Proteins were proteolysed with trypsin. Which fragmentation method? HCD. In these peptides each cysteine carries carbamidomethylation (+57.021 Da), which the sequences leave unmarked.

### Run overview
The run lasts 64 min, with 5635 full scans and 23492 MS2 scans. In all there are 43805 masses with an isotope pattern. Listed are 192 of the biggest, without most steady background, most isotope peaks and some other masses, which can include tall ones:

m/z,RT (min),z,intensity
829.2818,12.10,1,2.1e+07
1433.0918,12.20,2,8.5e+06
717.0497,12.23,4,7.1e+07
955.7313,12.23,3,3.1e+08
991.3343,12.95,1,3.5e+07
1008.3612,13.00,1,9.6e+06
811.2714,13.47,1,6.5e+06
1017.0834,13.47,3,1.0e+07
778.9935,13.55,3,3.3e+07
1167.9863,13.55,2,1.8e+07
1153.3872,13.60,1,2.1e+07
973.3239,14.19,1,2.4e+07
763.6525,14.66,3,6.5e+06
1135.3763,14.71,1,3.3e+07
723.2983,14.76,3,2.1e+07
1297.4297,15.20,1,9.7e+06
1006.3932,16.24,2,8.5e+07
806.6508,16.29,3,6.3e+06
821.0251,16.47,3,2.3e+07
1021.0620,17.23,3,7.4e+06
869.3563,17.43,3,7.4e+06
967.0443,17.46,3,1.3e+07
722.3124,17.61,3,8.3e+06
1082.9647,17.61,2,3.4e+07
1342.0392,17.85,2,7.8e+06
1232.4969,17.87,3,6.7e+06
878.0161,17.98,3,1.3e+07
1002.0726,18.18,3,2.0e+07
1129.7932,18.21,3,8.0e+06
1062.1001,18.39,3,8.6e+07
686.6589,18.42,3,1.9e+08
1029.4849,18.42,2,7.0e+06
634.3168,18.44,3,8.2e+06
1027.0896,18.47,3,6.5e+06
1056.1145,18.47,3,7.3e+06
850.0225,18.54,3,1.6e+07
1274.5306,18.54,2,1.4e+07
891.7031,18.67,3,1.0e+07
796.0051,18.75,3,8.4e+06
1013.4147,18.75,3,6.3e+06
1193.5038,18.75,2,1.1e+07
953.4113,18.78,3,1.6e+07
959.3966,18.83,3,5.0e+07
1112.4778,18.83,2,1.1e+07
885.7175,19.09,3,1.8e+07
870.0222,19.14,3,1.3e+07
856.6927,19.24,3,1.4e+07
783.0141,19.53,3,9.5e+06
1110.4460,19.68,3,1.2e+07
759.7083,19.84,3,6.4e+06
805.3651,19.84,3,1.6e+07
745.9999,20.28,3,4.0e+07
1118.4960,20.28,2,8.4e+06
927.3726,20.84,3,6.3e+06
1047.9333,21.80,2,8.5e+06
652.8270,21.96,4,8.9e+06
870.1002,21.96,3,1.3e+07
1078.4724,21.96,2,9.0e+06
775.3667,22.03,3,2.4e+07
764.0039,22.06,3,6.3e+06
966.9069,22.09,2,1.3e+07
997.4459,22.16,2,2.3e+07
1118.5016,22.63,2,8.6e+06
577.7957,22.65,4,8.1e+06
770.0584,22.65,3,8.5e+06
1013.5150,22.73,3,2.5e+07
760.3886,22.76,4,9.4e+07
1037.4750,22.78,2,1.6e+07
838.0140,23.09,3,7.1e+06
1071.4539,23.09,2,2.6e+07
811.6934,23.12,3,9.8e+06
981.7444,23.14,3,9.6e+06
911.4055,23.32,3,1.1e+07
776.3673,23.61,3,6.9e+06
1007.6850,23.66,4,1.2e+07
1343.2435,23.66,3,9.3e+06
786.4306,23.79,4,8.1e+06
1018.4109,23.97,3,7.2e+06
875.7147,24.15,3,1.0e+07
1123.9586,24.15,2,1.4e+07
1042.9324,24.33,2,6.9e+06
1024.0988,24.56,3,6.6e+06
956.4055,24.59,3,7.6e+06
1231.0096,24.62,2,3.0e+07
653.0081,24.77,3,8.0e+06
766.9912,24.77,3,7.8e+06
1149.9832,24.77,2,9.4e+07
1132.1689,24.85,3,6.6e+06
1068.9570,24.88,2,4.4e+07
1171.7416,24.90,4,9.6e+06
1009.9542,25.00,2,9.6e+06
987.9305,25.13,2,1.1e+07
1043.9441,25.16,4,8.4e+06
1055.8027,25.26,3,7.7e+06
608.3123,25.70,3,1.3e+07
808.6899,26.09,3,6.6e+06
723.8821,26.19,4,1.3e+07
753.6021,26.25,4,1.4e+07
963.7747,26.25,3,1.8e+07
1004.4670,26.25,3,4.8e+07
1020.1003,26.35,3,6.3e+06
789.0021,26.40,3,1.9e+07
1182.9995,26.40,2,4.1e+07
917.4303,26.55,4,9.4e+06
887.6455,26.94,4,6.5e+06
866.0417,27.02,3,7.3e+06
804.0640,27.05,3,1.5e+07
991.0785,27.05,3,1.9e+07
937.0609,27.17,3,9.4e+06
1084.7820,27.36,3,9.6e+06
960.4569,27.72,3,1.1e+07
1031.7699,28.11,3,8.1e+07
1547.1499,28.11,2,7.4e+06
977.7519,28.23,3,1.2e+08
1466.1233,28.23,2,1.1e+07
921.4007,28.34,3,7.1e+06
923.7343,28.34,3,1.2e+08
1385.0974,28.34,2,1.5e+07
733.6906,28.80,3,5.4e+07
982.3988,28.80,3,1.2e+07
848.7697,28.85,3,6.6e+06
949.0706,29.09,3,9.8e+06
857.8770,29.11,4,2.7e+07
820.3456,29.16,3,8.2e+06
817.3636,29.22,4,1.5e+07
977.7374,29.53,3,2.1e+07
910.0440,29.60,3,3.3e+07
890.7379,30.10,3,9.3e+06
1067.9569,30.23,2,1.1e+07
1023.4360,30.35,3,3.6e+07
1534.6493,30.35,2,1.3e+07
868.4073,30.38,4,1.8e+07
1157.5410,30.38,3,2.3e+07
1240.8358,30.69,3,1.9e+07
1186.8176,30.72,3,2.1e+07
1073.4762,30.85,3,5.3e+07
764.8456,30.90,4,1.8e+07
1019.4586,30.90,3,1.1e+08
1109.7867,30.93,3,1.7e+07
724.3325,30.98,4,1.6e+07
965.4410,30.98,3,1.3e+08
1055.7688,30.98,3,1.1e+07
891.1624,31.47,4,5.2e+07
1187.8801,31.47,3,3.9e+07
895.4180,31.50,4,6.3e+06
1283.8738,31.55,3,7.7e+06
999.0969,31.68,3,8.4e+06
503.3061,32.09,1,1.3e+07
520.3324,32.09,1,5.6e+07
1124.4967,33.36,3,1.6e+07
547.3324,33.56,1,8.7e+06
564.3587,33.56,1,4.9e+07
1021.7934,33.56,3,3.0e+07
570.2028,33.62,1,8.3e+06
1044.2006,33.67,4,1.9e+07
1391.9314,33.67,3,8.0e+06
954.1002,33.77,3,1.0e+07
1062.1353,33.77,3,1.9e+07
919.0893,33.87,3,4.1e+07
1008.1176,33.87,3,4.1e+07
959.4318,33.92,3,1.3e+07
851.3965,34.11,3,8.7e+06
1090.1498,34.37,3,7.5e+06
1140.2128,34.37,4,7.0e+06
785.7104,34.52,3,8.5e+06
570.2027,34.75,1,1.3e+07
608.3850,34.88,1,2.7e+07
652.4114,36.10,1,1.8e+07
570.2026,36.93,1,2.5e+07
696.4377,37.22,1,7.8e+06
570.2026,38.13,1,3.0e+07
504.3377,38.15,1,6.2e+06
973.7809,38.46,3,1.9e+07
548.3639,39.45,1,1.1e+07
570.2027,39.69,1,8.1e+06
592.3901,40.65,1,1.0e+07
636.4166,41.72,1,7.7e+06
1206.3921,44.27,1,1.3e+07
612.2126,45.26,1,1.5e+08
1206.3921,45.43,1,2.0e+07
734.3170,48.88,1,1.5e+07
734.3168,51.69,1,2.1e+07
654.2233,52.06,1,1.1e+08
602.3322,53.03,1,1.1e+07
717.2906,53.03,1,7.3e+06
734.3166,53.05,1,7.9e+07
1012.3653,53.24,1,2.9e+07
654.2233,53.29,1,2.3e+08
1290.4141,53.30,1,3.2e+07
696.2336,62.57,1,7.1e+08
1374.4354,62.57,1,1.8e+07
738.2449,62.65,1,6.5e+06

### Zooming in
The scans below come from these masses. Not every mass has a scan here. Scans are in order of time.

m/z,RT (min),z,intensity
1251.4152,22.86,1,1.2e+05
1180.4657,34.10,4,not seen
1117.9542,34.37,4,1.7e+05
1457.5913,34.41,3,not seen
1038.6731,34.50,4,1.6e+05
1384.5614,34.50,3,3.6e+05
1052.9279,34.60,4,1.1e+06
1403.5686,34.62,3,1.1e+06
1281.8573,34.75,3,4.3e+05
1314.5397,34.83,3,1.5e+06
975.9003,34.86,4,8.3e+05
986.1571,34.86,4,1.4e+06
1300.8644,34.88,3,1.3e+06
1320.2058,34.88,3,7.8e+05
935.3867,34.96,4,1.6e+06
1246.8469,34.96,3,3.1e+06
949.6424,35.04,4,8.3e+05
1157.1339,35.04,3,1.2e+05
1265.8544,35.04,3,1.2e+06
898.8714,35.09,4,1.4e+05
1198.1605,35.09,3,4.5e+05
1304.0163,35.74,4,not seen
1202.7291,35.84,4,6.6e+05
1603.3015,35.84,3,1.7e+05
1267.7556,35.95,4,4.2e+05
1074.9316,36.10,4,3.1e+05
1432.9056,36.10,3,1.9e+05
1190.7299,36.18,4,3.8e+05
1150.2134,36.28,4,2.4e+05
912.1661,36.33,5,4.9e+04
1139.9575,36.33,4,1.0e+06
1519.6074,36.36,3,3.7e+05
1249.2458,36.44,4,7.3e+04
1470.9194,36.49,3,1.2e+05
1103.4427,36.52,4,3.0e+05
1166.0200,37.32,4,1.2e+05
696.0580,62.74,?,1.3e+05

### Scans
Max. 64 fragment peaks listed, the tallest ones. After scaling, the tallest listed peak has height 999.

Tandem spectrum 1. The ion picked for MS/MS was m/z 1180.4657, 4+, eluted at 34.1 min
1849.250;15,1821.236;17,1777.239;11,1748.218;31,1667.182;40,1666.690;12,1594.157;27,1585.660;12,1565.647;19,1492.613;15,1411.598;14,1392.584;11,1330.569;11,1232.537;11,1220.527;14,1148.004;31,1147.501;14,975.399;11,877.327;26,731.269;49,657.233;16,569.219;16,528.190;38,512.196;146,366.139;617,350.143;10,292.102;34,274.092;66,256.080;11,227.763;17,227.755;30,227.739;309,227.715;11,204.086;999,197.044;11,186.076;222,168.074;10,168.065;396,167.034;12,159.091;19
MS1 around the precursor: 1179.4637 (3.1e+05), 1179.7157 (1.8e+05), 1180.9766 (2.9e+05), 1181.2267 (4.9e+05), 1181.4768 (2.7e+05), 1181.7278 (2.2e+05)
What it could be: no confident match

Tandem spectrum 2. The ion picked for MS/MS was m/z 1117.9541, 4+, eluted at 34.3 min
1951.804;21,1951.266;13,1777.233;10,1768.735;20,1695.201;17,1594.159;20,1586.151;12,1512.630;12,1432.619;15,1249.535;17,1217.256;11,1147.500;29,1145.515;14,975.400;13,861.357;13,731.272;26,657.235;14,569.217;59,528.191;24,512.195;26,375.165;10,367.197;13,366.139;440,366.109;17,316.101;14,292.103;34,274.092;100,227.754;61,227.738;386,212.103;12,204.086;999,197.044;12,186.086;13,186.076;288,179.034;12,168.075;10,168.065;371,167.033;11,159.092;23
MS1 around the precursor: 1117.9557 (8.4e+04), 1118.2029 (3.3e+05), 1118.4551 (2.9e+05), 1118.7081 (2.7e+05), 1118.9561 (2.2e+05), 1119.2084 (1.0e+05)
What it could be: no confident match

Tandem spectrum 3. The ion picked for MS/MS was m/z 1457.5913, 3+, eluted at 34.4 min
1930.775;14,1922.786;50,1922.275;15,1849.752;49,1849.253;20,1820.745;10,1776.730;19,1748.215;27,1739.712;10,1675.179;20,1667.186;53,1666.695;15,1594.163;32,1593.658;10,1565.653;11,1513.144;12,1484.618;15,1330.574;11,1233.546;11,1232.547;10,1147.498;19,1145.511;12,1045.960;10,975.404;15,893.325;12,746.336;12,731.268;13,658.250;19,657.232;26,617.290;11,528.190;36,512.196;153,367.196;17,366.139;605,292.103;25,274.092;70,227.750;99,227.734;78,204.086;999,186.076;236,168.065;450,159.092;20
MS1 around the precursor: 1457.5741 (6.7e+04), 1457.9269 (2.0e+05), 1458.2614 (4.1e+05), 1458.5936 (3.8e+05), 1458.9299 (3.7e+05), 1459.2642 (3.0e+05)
What it could be:
#1 LDWLGNCSGLNDESYGYK carrying about 2280 Da of N-glycan of unsettled composition: 0.90
Matched peaks: 159.092 = imm W, 168.065 = oxonium HexNAc-2H2O, 186.076 = oxonium HexNAc-H2O, 204.086 = oxonium HexNAc, 366.139 = oxonium HexHexNAc, 367.196 = y3, 512.196 = oxonium HexHexNAcFuc, 528.190 = oxonium Hex2HexNAc, 617.290 = y5, 746.336 = y6, 975.404 = y8, 1045.960 = Y0 2+, 1145.511 = y10, 1147.498 = Y1 2+, 1232.547 = y11, 1233.546 = y11 isotope

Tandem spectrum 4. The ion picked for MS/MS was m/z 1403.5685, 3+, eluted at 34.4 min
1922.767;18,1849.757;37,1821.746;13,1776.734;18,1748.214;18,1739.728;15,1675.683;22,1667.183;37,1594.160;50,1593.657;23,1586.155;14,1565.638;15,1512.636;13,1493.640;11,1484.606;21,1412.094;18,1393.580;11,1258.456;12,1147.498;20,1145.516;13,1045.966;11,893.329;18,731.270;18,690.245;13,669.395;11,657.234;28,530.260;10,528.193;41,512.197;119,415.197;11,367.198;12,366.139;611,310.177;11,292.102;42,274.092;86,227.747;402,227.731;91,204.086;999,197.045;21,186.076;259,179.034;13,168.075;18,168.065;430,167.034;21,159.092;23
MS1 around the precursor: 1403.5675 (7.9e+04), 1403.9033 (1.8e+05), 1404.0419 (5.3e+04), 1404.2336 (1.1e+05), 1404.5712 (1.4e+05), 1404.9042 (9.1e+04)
What it could be:
#1 LDWLGNCSGLNDESYGYK with an N-glycan of about 2118 Da, composition not settled: 0.90
Matched peaks: 159.092 = imm W, 168.065 = oxonium HexNAc-2H2O, 186.076 = oxonium HexNAc-H2O, 204.086 = oxonium HexNAc, 310.177 = y2, 366.139 = oxonium HexHexNAc, 367.198 = y3, 415.197 = b3, 512.197 = oxonium HexHexNAcFuc, 528.193 = oxonium Hex2HexNAc, 530.260 = y4, 1045.966 = Y0 2+, 1145.516 = y10, 1147.498 = Y1 2+

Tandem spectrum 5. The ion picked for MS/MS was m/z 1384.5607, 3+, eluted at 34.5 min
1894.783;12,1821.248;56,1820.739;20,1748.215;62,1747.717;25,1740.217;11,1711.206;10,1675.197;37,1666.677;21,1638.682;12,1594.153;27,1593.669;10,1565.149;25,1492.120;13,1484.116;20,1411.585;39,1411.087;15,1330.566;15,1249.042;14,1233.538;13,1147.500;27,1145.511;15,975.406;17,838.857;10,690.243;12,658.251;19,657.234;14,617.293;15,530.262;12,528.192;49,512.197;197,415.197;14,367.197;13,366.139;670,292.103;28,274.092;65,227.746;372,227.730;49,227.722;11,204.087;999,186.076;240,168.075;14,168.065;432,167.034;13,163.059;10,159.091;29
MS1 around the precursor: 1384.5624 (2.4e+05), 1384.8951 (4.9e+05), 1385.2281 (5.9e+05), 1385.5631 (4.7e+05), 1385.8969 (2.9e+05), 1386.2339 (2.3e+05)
What it could be:
#1 LDWLGN[Glycan:HexNAc4Hex5Fuc1NeuAc1]CSGLNDESYGYK isolated at M+1: 0.90
Matched peaks: 159.091 = imm W, 168.065 = oxonium HexNAc-2H2O, 186.076 = oxonium HexNAc-H2O, 204.087 = oxonium HexNAc, 274.092 = oxonium NeuAc-H2O, 292.103 = oxonium NeuAc, 366.139 = oxonium HexHexNAc, 367.197 = y3, 415.197 = b3, 512.197 = oxonium HexHexNAcFuc, 528.192 = oxonium Hex2HexNAc, 530.262 = y4, 617.293 = y5, 657.234 = oxonium HexHexNAcNeuAc, 838.857 = y15 2+, 975.406 = y8, 1145.511 = y10, 1147.500 = Y1 2+, 1249.042 = Y2 2+, 1411.087 = Y4 2+, 1411.585 = Y4 2+ isotope, 1492.120 = Y5 2+

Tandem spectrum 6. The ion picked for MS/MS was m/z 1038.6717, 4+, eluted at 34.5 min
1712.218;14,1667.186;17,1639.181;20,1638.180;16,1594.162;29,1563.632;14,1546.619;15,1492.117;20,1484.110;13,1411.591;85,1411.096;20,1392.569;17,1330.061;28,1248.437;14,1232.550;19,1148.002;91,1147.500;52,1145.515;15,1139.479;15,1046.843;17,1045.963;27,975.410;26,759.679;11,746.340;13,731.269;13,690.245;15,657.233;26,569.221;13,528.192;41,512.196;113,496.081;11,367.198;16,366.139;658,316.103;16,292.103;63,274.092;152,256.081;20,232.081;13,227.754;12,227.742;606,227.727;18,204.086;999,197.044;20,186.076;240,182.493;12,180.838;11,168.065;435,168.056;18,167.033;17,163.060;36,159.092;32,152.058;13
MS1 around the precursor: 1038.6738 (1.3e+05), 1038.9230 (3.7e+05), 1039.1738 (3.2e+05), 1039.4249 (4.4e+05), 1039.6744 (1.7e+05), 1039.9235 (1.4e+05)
What it could be:
#1 LDWLGN[Glycan:HexNAc4Hex5Fuc1NeuAc1]CSGLNDESYGYK isolated at M+1: 0.90
Matched peaks: 159.092 = imm W, 168.065 = oxonium HexNAc-2H2O, 186.076 = oxonium HexNAc-H2O, 204.086 = oxonium HexNAc, 274.092 = oxonium NeuAc-H2O, 292.103 = oxonium NeuAc, 366.139 = oxonium HexHexNAc, 367.198 = y3, 512.196 = oxonium HexHexNAcFuc, 528.192 = oxonium Hex2HexNAc, 657.233 = oxonium HexHexNAcNeuAc, 746.340 = y6, 975.410 = y8, 1045.963 = Y0 2+, 1145.515 = y10, 1147.500 = Y1 2+, 1148.002 = Y1 2+ isotope, 1232.550 = y11, 1330.061 = Y3 2+, 1392.569 = y12, 1411.096 = Y4 2+, 1411.591 = Y4 2+ isotope, 1492.117 = Y5 2+, 1546.619 = y14-NH3, 1563.632 = y14

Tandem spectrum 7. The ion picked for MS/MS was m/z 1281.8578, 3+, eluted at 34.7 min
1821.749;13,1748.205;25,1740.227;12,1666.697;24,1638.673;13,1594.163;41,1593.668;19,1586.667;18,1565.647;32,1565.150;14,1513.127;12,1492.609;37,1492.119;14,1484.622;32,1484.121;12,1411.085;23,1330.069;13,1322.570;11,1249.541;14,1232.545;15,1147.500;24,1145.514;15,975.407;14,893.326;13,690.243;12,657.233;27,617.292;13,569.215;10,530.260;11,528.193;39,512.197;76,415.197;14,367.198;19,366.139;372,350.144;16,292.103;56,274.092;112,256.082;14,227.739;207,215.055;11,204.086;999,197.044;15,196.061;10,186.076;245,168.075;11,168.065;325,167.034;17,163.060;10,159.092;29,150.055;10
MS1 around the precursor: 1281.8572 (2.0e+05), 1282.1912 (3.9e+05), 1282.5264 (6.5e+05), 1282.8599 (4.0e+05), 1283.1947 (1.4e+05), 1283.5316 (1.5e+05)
What it could be:
#1 LDWLGNCSGLNDESYGYK carrying about 1753 Da of N-glycan of unsettled composition: 0.90
Matched peaks: 159.092 = imm W, 168.065 = oxonium HexNAc-2H2O, 186.076 = oxonium HexNAc-H2O, 204.086 = oxonium HexNAc, 366.139 = oxonium HexHexNAc, 367.198 = y3, 415.197 = b3, 512.197 = oxonium HexHexNAcFuc, 528.193 = oxonium Hex2HexNAc, 530.260 = y4, 617.292 = y5, 975.407 = y8, 1145.514 = y10, 1147.500 = Y1 2+, 1232.545 = y11, 1330.069 = Y3 2+, 1411.085 = Y4 2+, 1492.119 = Y5 2+, 1492.609 = Y5 2+ isotope

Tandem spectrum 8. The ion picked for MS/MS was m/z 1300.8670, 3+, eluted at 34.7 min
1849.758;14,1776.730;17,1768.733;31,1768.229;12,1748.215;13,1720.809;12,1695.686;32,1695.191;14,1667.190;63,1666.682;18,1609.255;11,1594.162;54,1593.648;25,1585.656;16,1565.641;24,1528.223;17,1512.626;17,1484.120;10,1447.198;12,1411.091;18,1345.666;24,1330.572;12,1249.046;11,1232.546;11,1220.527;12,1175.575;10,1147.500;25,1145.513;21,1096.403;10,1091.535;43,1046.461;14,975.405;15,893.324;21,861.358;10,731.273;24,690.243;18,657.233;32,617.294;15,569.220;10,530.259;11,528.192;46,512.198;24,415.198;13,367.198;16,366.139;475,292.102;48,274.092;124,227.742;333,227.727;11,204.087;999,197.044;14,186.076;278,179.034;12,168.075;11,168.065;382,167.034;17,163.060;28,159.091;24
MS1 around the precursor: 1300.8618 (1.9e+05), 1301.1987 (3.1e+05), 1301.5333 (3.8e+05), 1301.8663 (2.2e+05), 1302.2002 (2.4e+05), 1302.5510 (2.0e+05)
What it could be:
#1 LDWLGNCSGLNDESYGYK, glycosylated (about 1810 Da of glycan, composition uncertain): 0.90
Matched peaks: 159.091 = imm W, 168.065 = oxonium HexNAc-2H2O, 186.076 = oxonium HexNAc-H2O, 204.087 = oxonium HexNAc, 366.139 = oxonium HexHexNAc, 367.198 = y3, 415.198 = b3, 512.198 = oxonium HexHexNAcFuc, 528.192 = oxonium Hex2HexNAc, 530.259 = y4, 617.294 = y5, 861.358 = y7, 975.405 = y8, 1145.513 = y10, 1147.500 = Y1 2+, 1220.527 = Y1+Fuc 2+, 1232.546 = y11, 1249.046 = Y2 2+, 1411.091 = Y4 2+

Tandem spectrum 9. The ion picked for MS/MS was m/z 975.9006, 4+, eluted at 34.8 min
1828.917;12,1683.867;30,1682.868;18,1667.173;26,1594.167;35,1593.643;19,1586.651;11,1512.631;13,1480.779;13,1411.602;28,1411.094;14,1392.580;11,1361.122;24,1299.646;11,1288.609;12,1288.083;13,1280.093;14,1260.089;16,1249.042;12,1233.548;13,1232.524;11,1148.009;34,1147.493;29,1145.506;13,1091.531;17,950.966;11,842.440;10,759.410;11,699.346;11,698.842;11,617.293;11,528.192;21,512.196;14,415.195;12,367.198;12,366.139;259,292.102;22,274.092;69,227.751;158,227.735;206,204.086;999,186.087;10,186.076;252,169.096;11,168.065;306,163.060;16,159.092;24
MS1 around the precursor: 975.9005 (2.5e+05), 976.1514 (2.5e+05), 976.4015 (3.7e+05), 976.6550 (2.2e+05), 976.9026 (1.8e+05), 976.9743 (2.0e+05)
What it could be:
#1 LDWLGNCSGLNDESYGYK carrying about 1810 Da of N-glycan of unsettled composition: 0.90
Matched peaks: 159.092 = imm W, 168.065 = oxonium HexNAc-2H2O, 186.076 = oxonium HexNAc-H2O, 204.086 = oxonium HexNAc, 366.139 = oxonium HexHexNAc, 367.198 = y3, 415.195 = b3, 512.196 = oxonium HexHexNAcFuc, 528.192 = oxonium Hex2HexNAc, 617.293 = y5, 699.346 = b6, 1145.506 = y10, 1147.493 = Y1 2+, 1232.524 = y11, 1249.042 = Y2 2+, 1392.580 = y12, 1411.094 = Y4 2+, 1411.602 = Y4 2+ isotope

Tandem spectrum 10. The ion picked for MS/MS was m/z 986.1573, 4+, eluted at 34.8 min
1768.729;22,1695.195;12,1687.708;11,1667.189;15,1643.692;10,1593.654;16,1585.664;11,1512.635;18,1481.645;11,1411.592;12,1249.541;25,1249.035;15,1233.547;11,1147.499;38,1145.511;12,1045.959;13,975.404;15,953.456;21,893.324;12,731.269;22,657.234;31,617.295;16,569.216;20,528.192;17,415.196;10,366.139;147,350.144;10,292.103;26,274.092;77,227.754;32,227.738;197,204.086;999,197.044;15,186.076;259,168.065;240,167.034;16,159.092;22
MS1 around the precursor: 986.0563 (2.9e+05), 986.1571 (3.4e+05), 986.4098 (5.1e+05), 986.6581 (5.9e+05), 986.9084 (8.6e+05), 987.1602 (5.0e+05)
What it could be:
#1 LDWLGNCSGLNDESYGYK, glycosylated (about 1851 Da of glycan, composition uncertain): 0.90
Matched peaks: 159.092 = imm W, 168.065 = oxonium HexNAc-2H2O, 186.076 = oxonium HexNAc-H2O, 204.086 = oxonium HexNAc, 366.139 = oxonium HexHexNAc, 415.196 = b3, 528.192 = oxonium Hex2HexNAc, 617.295 = y5, 975.404 = y8, 1045.959 = Y0 2+, 1145.511 = y10, 1147.499 = Y1 2+, 1249.035 = Y2 2+, 1249.541 = Y2 2+ isotope

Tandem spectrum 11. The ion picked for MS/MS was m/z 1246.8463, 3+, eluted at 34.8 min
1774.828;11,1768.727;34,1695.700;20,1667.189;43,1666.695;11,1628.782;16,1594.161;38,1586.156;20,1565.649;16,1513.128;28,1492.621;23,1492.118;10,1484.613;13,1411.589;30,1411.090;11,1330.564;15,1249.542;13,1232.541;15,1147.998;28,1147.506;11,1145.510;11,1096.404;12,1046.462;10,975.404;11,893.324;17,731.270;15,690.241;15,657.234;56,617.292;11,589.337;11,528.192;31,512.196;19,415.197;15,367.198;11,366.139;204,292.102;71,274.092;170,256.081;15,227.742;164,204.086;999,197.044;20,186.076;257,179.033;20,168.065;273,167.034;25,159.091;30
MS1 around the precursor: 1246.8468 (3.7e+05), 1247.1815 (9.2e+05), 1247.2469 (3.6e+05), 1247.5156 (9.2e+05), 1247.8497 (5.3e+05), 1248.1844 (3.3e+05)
What it could be:
#1 LDWLGNCSGLNDESYGYK with an N-glycan of about 1648 Da, composition not settled: 0.90
Matched peaks: 159.091 = imm W, 168.065 = oxonium HexNAc-2H2O, 186.076 = oxonium HexNAc-H2O, 204.086 = oxonium HexNAc, 366.139 = oxonium HexHexNAc, 367.198 = y3, 415.197 = b3, 512.196 = oxonium HexHexNAcFuc, 528.192 = oxonium Hex2HexNAc, 617.292 = y5, 975.404 = y8, 1145.510 = y10, 1147.506 = Y1 2+, 1147.998 = Y1 2+ isotope, 1232.541 = y11, 1411.090 = Y4 2+, 1411.589 = Y4 2+ isotope, 1492.118 = Y5 2+, 1492.621 = Y5 2+ isotope

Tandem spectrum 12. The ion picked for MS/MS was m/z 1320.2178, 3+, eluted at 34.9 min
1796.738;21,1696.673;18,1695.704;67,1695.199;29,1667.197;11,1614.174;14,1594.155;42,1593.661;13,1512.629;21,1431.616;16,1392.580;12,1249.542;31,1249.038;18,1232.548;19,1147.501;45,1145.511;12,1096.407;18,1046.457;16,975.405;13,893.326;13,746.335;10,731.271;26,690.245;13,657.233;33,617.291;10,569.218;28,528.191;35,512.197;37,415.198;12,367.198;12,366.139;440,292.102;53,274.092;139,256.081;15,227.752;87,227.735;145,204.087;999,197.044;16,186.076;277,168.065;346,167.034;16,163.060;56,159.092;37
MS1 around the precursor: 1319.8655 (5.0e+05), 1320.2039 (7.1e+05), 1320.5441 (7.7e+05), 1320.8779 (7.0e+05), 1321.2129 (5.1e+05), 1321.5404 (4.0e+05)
What it could be:
#1 LDWLGNCSGLNDESYGYK, glycosylated (about 1867 Da of glycan, composition uncertain), taking the precursor as the M+1 isotope peak: 0.90
Matched peaks: 159.092 = imm W, 168.065 = oxonium HexNAc-2H2O, 186.076 = oxonium HexNAc-H2O, 204.087 = oxonium HexNAc, 366.139 = oxonium HexHexNAc, 367.198 = y3, 415.198 = b3, 528.191 = oxonium Hex2HexNAc, 617.291 = y5, 746.335 = y6, 975.405 = y8, 1145.511 = y10, 1147.501 = Y1 2+, 1232.548 = y11, 1249.038 = Y2 2+, 1249.542 = Y2 2+ isotope, 1392.580 = y12

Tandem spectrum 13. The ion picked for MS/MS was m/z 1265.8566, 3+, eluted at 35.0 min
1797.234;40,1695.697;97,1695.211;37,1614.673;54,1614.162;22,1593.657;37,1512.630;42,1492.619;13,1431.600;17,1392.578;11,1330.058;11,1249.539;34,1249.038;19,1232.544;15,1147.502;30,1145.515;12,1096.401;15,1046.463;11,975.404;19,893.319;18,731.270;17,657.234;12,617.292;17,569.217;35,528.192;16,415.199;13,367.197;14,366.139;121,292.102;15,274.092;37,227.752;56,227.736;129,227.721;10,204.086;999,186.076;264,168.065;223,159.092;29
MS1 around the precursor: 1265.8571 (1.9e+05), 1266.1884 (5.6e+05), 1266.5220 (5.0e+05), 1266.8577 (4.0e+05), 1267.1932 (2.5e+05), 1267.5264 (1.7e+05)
What it could be:
#1 LDWLGNCSGLNDESYGYK, glycosylated (about 1705 Da of glycan, composition uncertain): 0.90
Matched peaks: 159.092 = imm W, 168.065 = oxonium HexNAc-2H2O, 186.076 = oxonium HexNAc-H2O, 204.086 = oxonium HexNAc, 366.139 = oxonium HexHexNAc, 367.197 = y3, 415.199 = b3, 528.192 = oxonium Hex2HexNAc, 617.292 = y5, 975.404 = y8, 1145.515 = y10, 1147.502 = Y1 2+, 1232.544 = y11, 1249.038 = Y2 2+, 1249.539 = Y2 2+ isotope, 1330.058 = Y3 2+, 1392.578 = y12

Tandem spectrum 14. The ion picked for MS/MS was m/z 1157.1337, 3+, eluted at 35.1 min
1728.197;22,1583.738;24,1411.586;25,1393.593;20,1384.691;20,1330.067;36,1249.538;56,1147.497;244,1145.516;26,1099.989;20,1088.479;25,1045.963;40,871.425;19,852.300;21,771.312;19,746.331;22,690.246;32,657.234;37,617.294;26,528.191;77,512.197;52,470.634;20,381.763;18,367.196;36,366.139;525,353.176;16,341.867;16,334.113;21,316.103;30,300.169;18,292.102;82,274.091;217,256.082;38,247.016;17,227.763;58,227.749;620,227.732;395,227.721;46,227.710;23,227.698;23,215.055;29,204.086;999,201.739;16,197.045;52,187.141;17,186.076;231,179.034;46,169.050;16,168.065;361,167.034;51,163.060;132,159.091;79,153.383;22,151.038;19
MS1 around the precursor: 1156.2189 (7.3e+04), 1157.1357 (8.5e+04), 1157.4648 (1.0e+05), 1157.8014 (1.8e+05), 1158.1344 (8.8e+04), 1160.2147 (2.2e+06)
What it could be:
#1 LDWLGNCSGLNDESYGYK with an N-glycan of about 1378 Da, composition not settled: 0.90
Matched peaks: 159.091 = imm W, 168.065 = oxonium HexNAc-2H2O, 186.076 = oxonium HexNAc-H2O, 204.086 = oxonium HexNAc, 300.169 = internal WL, 366.139 = oxonium HexHexNAc, 367.196 = y3, 528.191 = oxonium Hex2HexNAc, 617.294 = y5, 746.331 = y6, 1045.963 = Y0 2+, 1088.479 = y9, 1145.516 = y10, 1147.497 = Y1 2+, 1330.067 = Y3 2+

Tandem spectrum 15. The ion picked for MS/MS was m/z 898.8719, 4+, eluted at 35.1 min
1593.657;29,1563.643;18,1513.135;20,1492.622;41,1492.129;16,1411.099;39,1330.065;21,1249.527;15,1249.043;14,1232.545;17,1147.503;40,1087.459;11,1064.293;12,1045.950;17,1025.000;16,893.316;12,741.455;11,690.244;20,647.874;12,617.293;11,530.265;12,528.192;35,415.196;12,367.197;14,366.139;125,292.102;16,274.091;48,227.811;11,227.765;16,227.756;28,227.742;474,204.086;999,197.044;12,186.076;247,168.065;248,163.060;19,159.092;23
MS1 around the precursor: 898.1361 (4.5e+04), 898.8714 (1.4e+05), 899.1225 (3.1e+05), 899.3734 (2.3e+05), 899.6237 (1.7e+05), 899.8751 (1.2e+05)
What it could be:
#1 LDWLGNCSGLNDESYGYK carrying about 1502 Da of N-glycan of unsettled composition: 0.90
Matched peaks: 159.092 = imm W, 168.065 = oxonium HexNAc-2H2O, 186.076 = oxonium HexNAc-H2O, 204.086 = oxonium HexNAc, 366.139 = oxonium HexHexNAc, 367.197 = y3, 415.196 = b3, 528.192 = oxonium Hex2HexNAc, 530.265 = y4, 617.293 = y5, 1045.950 = Y0 2+, 1147.503 = Y1 2+, 1232.545 = y11, 1249.043 = Y2 2+, 1330.065 = Y3 2+, 1411.099 = Y4 2+, 1492.129 = Y5 2+, 1492.622 = Y5 2+ isotope, 1563.643 = y14

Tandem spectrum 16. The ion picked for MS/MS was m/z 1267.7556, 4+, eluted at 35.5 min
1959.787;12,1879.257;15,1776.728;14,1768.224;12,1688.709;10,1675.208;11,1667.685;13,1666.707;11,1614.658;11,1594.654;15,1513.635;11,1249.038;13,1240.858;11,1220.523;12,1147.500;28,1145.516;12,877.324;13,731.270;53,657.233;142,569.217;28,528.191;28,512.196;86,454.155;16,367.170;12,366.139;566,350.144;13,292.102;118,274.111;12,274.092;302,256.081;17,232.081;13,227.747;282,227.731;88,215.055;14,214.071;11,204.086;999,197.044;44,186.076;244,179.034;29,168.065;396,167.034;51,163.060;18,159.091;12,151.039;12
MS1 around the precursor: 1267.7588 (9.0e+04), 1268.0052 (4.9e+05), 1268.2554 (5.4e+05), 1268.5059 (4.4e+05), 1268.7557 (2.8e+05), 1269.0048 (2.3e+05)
What it could be: unidentified

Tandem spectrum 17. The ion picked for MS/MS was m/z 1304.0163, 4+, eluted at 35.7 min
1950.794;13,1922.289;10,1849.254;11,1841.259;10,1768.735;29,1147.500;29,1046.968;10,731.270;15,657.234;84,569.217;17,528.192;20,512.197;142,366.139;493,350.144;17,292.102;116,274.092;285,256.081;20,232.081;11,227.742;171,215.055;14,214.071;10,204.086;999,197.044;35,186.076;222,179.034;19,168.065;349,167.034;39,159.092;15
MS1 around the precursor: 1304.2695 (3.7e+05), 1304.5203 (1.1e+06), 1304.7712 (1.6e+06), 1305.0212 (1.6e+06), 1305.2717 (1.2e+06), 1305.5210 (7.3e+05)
What it could be: not identified

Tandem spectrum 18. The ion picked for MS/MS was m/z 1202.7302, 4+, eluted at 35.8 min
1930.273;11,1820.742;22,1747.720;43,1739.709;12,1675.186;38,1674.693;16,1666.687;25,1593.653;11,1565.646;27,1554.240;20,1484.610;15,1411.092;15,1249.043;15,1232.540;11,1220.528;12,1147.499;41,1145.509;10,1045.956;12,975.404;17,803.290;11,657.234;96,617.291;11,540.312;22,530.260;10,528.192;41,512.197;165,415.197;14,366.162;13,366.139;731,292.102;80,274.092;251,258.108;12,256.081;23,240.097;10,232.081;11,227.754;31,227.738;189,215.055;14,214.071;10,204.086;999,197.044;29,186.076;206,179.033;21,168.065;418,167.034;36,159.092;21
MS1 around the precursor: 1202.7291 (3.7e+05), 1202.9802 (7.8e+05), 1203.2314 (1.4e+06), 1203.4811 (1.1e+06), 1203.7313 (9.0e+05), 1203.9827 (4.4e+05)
What it could be:
#1 LDWLGN[Glycan:HexNAc5Hex6Fuc1NeuAc2]CSGLNDESYGYK isolated at M+1: 0.90
Matched peaks: 159.092 = imm W, 168.065 = oxonium HexNAc-2H2O, 186.076 = oxonium HexNAc-H2O, 204.086 = oxonium HexNAc, 274.092 = oxonium NeuAc-H2O, 292.102 = oxonium NeuAc, 366.139 = oxonium HexHexNAc, 415.197 = b3, 512.197 = oxonium HexHexNAcFuc, 528.192 = oxonium Hex2HexNAc, 530.260 = y4, 617.291 = y5, 657.234 = oxonium HexHexNAcNeuAc, 975.404 = y8, 1045.956 = Y0 2+, 1145.509 = y10, 1147.499 = Y1 2+, 1220.528 = Y1+Fuc 2+, 1232.540 = y11, 1249.043 = Y2 2+, 1411.092 = Y4 2+

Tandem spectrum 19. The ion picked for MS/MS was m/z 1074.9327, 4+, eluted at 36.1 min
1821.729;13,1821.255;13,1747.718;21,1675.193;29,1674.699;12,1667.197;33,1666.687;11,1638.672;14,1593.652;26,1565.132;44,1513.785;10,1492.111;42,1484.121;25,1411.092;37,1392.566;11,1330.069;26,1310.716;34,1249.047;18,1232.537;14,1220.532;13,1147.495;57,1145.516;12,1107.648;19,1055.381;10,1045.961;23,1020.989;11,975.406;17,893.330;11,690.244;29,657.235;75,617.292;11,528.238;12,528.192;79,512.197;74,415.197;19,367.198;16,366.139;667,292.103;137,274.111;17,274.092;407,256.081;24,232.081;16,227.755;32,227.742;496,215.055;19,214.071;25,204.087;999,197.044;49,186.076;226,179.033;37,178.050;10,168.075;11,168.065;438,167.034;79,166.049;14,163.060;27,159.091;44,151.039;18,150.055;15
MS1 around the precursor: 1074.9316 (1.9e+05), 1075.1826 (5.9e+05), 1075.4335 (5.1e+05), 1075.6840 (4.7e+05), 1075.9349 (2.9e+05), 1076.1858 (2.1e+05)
What it could be:
#1 LDWLGNCSGLNDESYGYK plus an N-glycan near 2206 Da; its composition is open: 0.90
Matched peaks: 159.091 = imm W, 168.065 = oxonium HexNAc-2H2O, 186.076 = oxonium HexNAc-H2O, 204.087 = oxonium HexNAc, 274.092 = oxonium NeuAc-H2O, 292.103 = oxonium NeuAc, 366.139 = oxonium HexHexNAc, 367.198 = y3, 415.197 = b3, 512.197 = oxonium HexHexNAcFuc, 528.192 = oxonium Hex2HexNAc, 617.292 = y5, 657.235 = oxonium HexHexNAcNeuAc, 975.406 = y8, 1045.961 = Y0 2+, 1145.516 = y10, 1147.495 = Y1 2+, 1220.532 = Y1+Fuc 2+, 1232.537 = y11, 1249.047 = Y2 2+, 1330.069 = Y3 2+, 1392.566 = y12, 1411.092 = Y4 2+, 1492.111 = Y5 2+

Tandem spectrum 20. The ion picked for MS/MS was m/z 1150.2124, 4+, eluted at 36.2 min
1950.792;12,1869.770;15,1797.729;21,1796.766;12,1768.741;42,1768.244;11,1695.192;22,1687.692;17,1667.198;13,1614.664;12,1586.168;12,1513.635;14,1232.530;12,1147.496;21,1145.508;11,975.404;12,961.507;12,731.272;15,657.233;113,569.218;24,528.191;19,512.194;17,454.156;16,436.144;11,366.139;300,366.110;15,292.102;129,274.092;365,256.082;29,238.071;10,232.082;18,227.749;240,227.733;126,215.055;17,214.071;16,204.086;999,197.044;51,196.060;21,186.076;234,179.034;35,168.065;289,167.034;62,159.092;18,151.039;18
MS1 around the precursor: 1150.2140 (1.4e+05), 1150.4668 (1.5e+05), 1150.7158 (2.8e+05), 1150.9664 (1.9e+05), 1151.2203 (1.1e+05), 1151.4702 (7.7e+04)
What it could be: no reliable match

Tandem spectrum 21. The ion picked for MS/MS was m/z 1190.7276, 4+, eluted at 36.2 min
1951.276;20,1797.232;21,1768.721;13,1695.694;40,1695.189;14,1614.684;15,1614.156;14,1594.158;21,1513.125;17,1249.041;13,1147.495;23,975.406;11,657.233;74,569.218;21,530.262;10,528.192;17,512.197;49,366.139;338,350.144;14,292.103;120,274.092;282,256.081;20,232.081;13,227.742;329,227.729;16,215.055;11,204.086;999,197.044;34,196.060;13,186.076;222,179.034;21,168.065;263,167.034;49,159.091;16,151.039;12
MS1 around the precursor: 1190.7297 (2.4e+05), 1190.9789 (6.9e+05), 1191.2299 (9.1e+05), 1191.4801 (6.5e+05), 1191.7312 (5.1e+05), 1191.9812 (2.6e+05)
What it could be: unknown

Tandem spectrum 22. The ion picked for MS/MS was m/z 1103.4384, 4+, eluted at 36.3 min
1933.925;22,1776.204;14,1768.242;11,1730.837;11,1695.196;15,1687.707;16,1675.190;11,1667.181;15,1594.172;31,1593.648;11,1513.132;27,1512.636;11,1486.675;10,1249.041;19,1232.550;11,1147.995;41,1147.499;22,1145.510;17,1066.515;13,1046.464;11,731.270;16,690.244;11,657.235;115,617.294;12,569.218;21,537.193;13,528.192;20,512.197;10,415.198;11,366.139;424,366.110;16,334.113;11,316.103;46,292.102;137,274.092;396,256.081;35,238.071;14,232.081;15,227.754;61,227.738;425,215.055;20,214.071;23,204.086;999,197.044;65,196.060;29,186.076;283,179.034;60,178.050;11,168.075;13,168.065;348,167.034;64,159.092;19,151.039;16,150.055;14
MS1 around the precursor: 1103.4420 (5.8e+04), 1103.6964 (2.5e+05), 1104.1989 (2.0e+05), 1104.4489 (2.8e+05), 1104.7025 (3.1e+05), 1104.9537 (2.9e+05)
What it could be:
#1 LDWLGNCSGLNDESYGYK, glycosylated (about 2320 Da of glycan, composition uncertain): 0.90
Matched peaks: 159.092 = imm W, 168.065 = oxonium HexNAc-2H2O, 186.076 = oxonium HexNAc-H2O, 204.086 = oxonium HexNAc, 274.092 = oxonium NeuAc-H2O, 292.102 = oxonium NeuAc, 366.139 = oxonium HexHexNAc, 415.198 = b3, 528.192 = oxonium Hex2HexNAc, 617.294 = y5, 657.235 = oxonium HexHexNAcNeuAc, 1145.510 = y10, 1147.499 = Y1 2+, 1147.995 = Y1 2+ isotope, 1232.550 = y11, 1249.041 = Y2 2+

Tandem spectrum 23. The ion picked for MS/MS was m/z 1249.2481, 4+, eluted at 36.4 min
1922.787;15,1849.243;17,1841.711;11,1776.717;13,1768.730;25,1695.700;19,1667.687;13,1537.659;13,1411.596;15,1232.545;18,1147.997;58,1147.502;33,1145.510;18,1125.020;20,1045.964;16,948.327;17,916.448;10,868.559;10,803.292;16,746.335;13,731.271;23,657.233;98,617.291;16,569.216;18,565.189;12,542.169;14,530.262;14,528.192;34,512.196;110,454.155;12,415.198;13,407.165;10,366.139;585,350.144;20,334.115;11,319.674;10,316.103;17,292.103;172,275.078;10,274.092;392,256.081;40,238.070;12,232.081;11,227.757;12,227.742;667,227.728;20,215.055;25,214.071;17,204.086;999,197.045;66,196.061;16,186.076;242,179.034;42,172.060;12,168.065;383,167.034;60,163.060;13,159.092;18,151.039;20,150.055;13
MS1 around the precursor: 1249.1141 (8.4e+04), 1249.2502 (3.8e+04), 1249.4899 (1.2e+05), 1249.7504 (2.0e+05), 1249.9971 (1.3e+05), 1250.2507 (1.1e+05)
What it could be:
#1 LDWLGNCSGLNDESYGYK plus an N-glycan near 2903 Da; its composition is open: 0.90
Matched peaks: 159.092 = imm W, 168.065 = oxonium HexNAc-2H2O, 186.076 = oxonium HexNAc-H2O, 204.086 = oxonium HexNAc, 274.092 = oxonium NeuAc-H2O, 292.103 = oxonium NeuAc, 366.139 = oxonium HexHexNAc, 415.198 = b3, 512.196 = oxonium HexHexNAcFuc, 528.192 = oxonium Hex2HexNAc, 530.262 = y4, 617.291 = y5, 657.233 = oxonium HexHexNAcNeuAc, 746.335 = y6, 1045.964 = Y0 2+, 1145.510 = y10, 1147.502 = Y1 2+, 1147.997 = Y1 2+ isotope, 1232.545 = y11

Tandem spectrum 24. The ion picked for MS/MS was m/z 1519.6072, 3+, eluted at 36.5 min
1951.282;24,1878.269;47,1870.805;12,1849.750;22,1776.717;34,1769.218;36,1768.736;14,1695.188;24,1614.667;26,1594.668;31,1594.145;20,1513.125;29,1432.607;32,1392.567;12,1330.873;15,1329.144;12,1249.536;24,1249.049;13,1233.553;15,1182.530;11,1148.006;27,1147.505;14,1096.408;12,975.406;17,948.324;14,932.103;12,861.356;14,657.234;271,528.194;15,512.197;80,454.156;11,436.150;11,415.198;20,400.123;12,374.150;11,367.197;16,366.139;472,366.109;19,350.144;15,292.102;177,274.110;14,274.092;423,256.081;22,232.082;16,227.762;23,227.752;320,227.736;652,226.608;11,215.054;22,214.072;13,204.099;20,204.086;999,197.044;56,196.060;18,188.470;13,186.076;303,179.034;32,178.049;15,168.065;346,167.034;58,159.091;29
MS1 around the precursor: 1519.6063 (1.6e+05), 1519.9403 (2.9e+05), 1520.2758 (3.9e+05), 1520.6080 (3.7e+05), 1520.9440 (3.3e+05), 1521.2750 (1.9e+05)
What it could be:
#1 LDWLGN[Glycan:HexNAc6Hex5Fuc1NeuAc1]CSGLNDESYGYK: 0.90
Matched peaks: 159.091 = imm W, 168.065 = oxonium HexNAc-2H2O, 186.076 = oxonium HexNAc-H2O, 204.086 = oxonium HexNAc, 274.092 = oxonium NeuAc-H2O, 292.102 = oxonium NeuAc, 366.139 = oxonium HexHexNAc, 367.197 = y3, 415.198 = b3, 512.197 = oxonium HexHexNAcFuc, 528.194 = oxonium Hex2HexNAc, 657.234 = oxonium HexHexNAcNeuAc, 861.356 = y7, 975.406 = y8, 1147.505 = Y1 2+, 1148.006 = Y1 2+ isotope, 1249.049 = Y2 2+, 1392.567 = y12

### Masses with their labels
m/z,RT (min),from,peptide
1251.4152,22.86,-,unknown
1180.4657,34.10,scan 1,unknown
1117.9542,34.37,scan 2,unknown
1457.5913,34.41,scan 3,LDWLGNCSGLNDESYGYK carrying about 2280 Da of N-glycan of unsettled composition
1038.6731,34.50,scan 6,LDWLGN[Glycan:HexNAc4Hex5Fuc1NeuAc1]CSGLNDESYGYK isolated at M+1
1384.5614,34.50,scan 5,LDWLGN[Glycan:HexNAc4Hex5Fuc1NeuAc1]CSGLNDESYGYK isolated at M+1
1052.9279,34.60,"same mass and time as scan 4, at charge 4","LDWLGNCSGLNDESYGYK with an N-glycan of about 2118 Da, composition not settled"
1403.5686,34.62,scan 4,"LDWLGNCSGLNDESYGYK, glycosylated (about 2118 Da of glycan, composition uncertain)"
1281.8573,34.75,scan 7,LDWLGNCSGLNDESYGYK plus an N-glycan near 1753 Da; its composition is open
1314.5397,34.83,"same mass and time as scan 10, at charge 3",LDWLGNCSGLNDESYGYK carrying about 1851 Da of N-glycan of unsettled composition
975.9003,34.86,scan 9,"LDWLGNCSGLNDESYGYK with an N-glycan of about 1810 Da, composition not settled"
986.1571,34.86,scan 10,LDWLGNCSGLNDESYGYK plus an N-glycan near 1851 Da; its composition is open
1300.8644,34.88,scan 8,LDWLGNCSGLNDESYGYK carrying about 1810 Da of N-glycan of unsettled composition
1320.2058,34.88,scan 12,"LDWLGNCSGLNDESYGYK plus an N-glycan near 1867 Da; its composition is open, taking the precursor as the M+1 isotope peak"
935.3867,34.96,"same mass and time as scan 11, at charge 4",LDWLGNCSGLNDESYGYK plus an N-glycan near 1648 Da; its composition is open
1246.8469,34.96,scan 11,LDWLGNCSGLNDESYGYK carrying about 1648 Da of N-glycan of unsettled composition
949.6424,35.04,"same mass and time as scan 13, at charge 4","LDWLGNCSGLNDESYGYK with an N-glycan of about 1705 Da, composition not settled"
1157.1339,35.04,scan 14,"LDWLGNCSGLNDESYGYK with an N-glycan of about 1378 Da, composition not settled"
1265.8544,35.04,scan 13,"LDWLGNCSGLNDESYGYK with an N-glycan of about 1705 Da, composition not settled"
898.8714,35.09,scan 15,LDWLGNCSGLNDESYGYK carrying about 1502 Da of N-glycan of unsettled composition
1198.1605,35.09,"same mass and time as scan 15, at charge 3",LDWLGNCSGLNDESYGYK plus an N-glycan near 1502 Da; its composition is open
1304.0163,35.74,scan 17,unknown
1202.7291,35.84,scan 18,LDWLGN[Glycan:HexNAc5Hex6Fuc1NeuAc2]CSGLNDESYGYK isolated at M+1
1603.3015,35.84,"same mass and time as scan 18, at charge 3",LDWLGN[Glycan:HexNAc5Hex6Fuc1NeuAc2]CSGLNDESYGYK isolated at M+1
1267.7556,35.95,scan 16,unknown
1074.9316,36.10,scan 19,LDWLGNCSGLNDESYGYK carrying about 2206 Da of N-glycan of unsettled composition
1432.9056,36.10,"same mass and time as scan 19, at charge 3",LDWLGNCSGLNDESYGYK plus an N-glycan near 2206 Da; its composition is open
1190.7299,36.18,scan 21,unknown
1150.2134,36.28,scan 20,unknown
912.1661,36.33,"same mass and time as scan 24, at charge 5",LDWLGN[Glycan:HexNAc6Hex5Fuc1NeuAc1]CSGLNDESYGYK
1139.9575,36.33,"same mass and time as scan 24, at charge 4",LDWLGN[Glycan:HexNAc6Hex5Fuc1NeuAc1]CSGLNDESYGYK
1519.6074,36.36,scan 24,LDWLGN[Glycan:HexNAc6Hex5Fuc1NeuAc1]CSGLNDESYGYK
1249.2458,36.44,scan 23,LDWLGNCSGLNDESYGYK plus an N-glycan near 2903 Da; its composition is open
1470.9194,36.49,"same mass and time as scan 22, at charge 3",LDWLGNCSGLNDESYGYK carrying about 2320 Da of N-glycan of unsettled composition
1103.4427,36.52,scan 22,LDWLGNCSGLNDESYGYK plus an N-glycan near 2320 Da; its composition is open
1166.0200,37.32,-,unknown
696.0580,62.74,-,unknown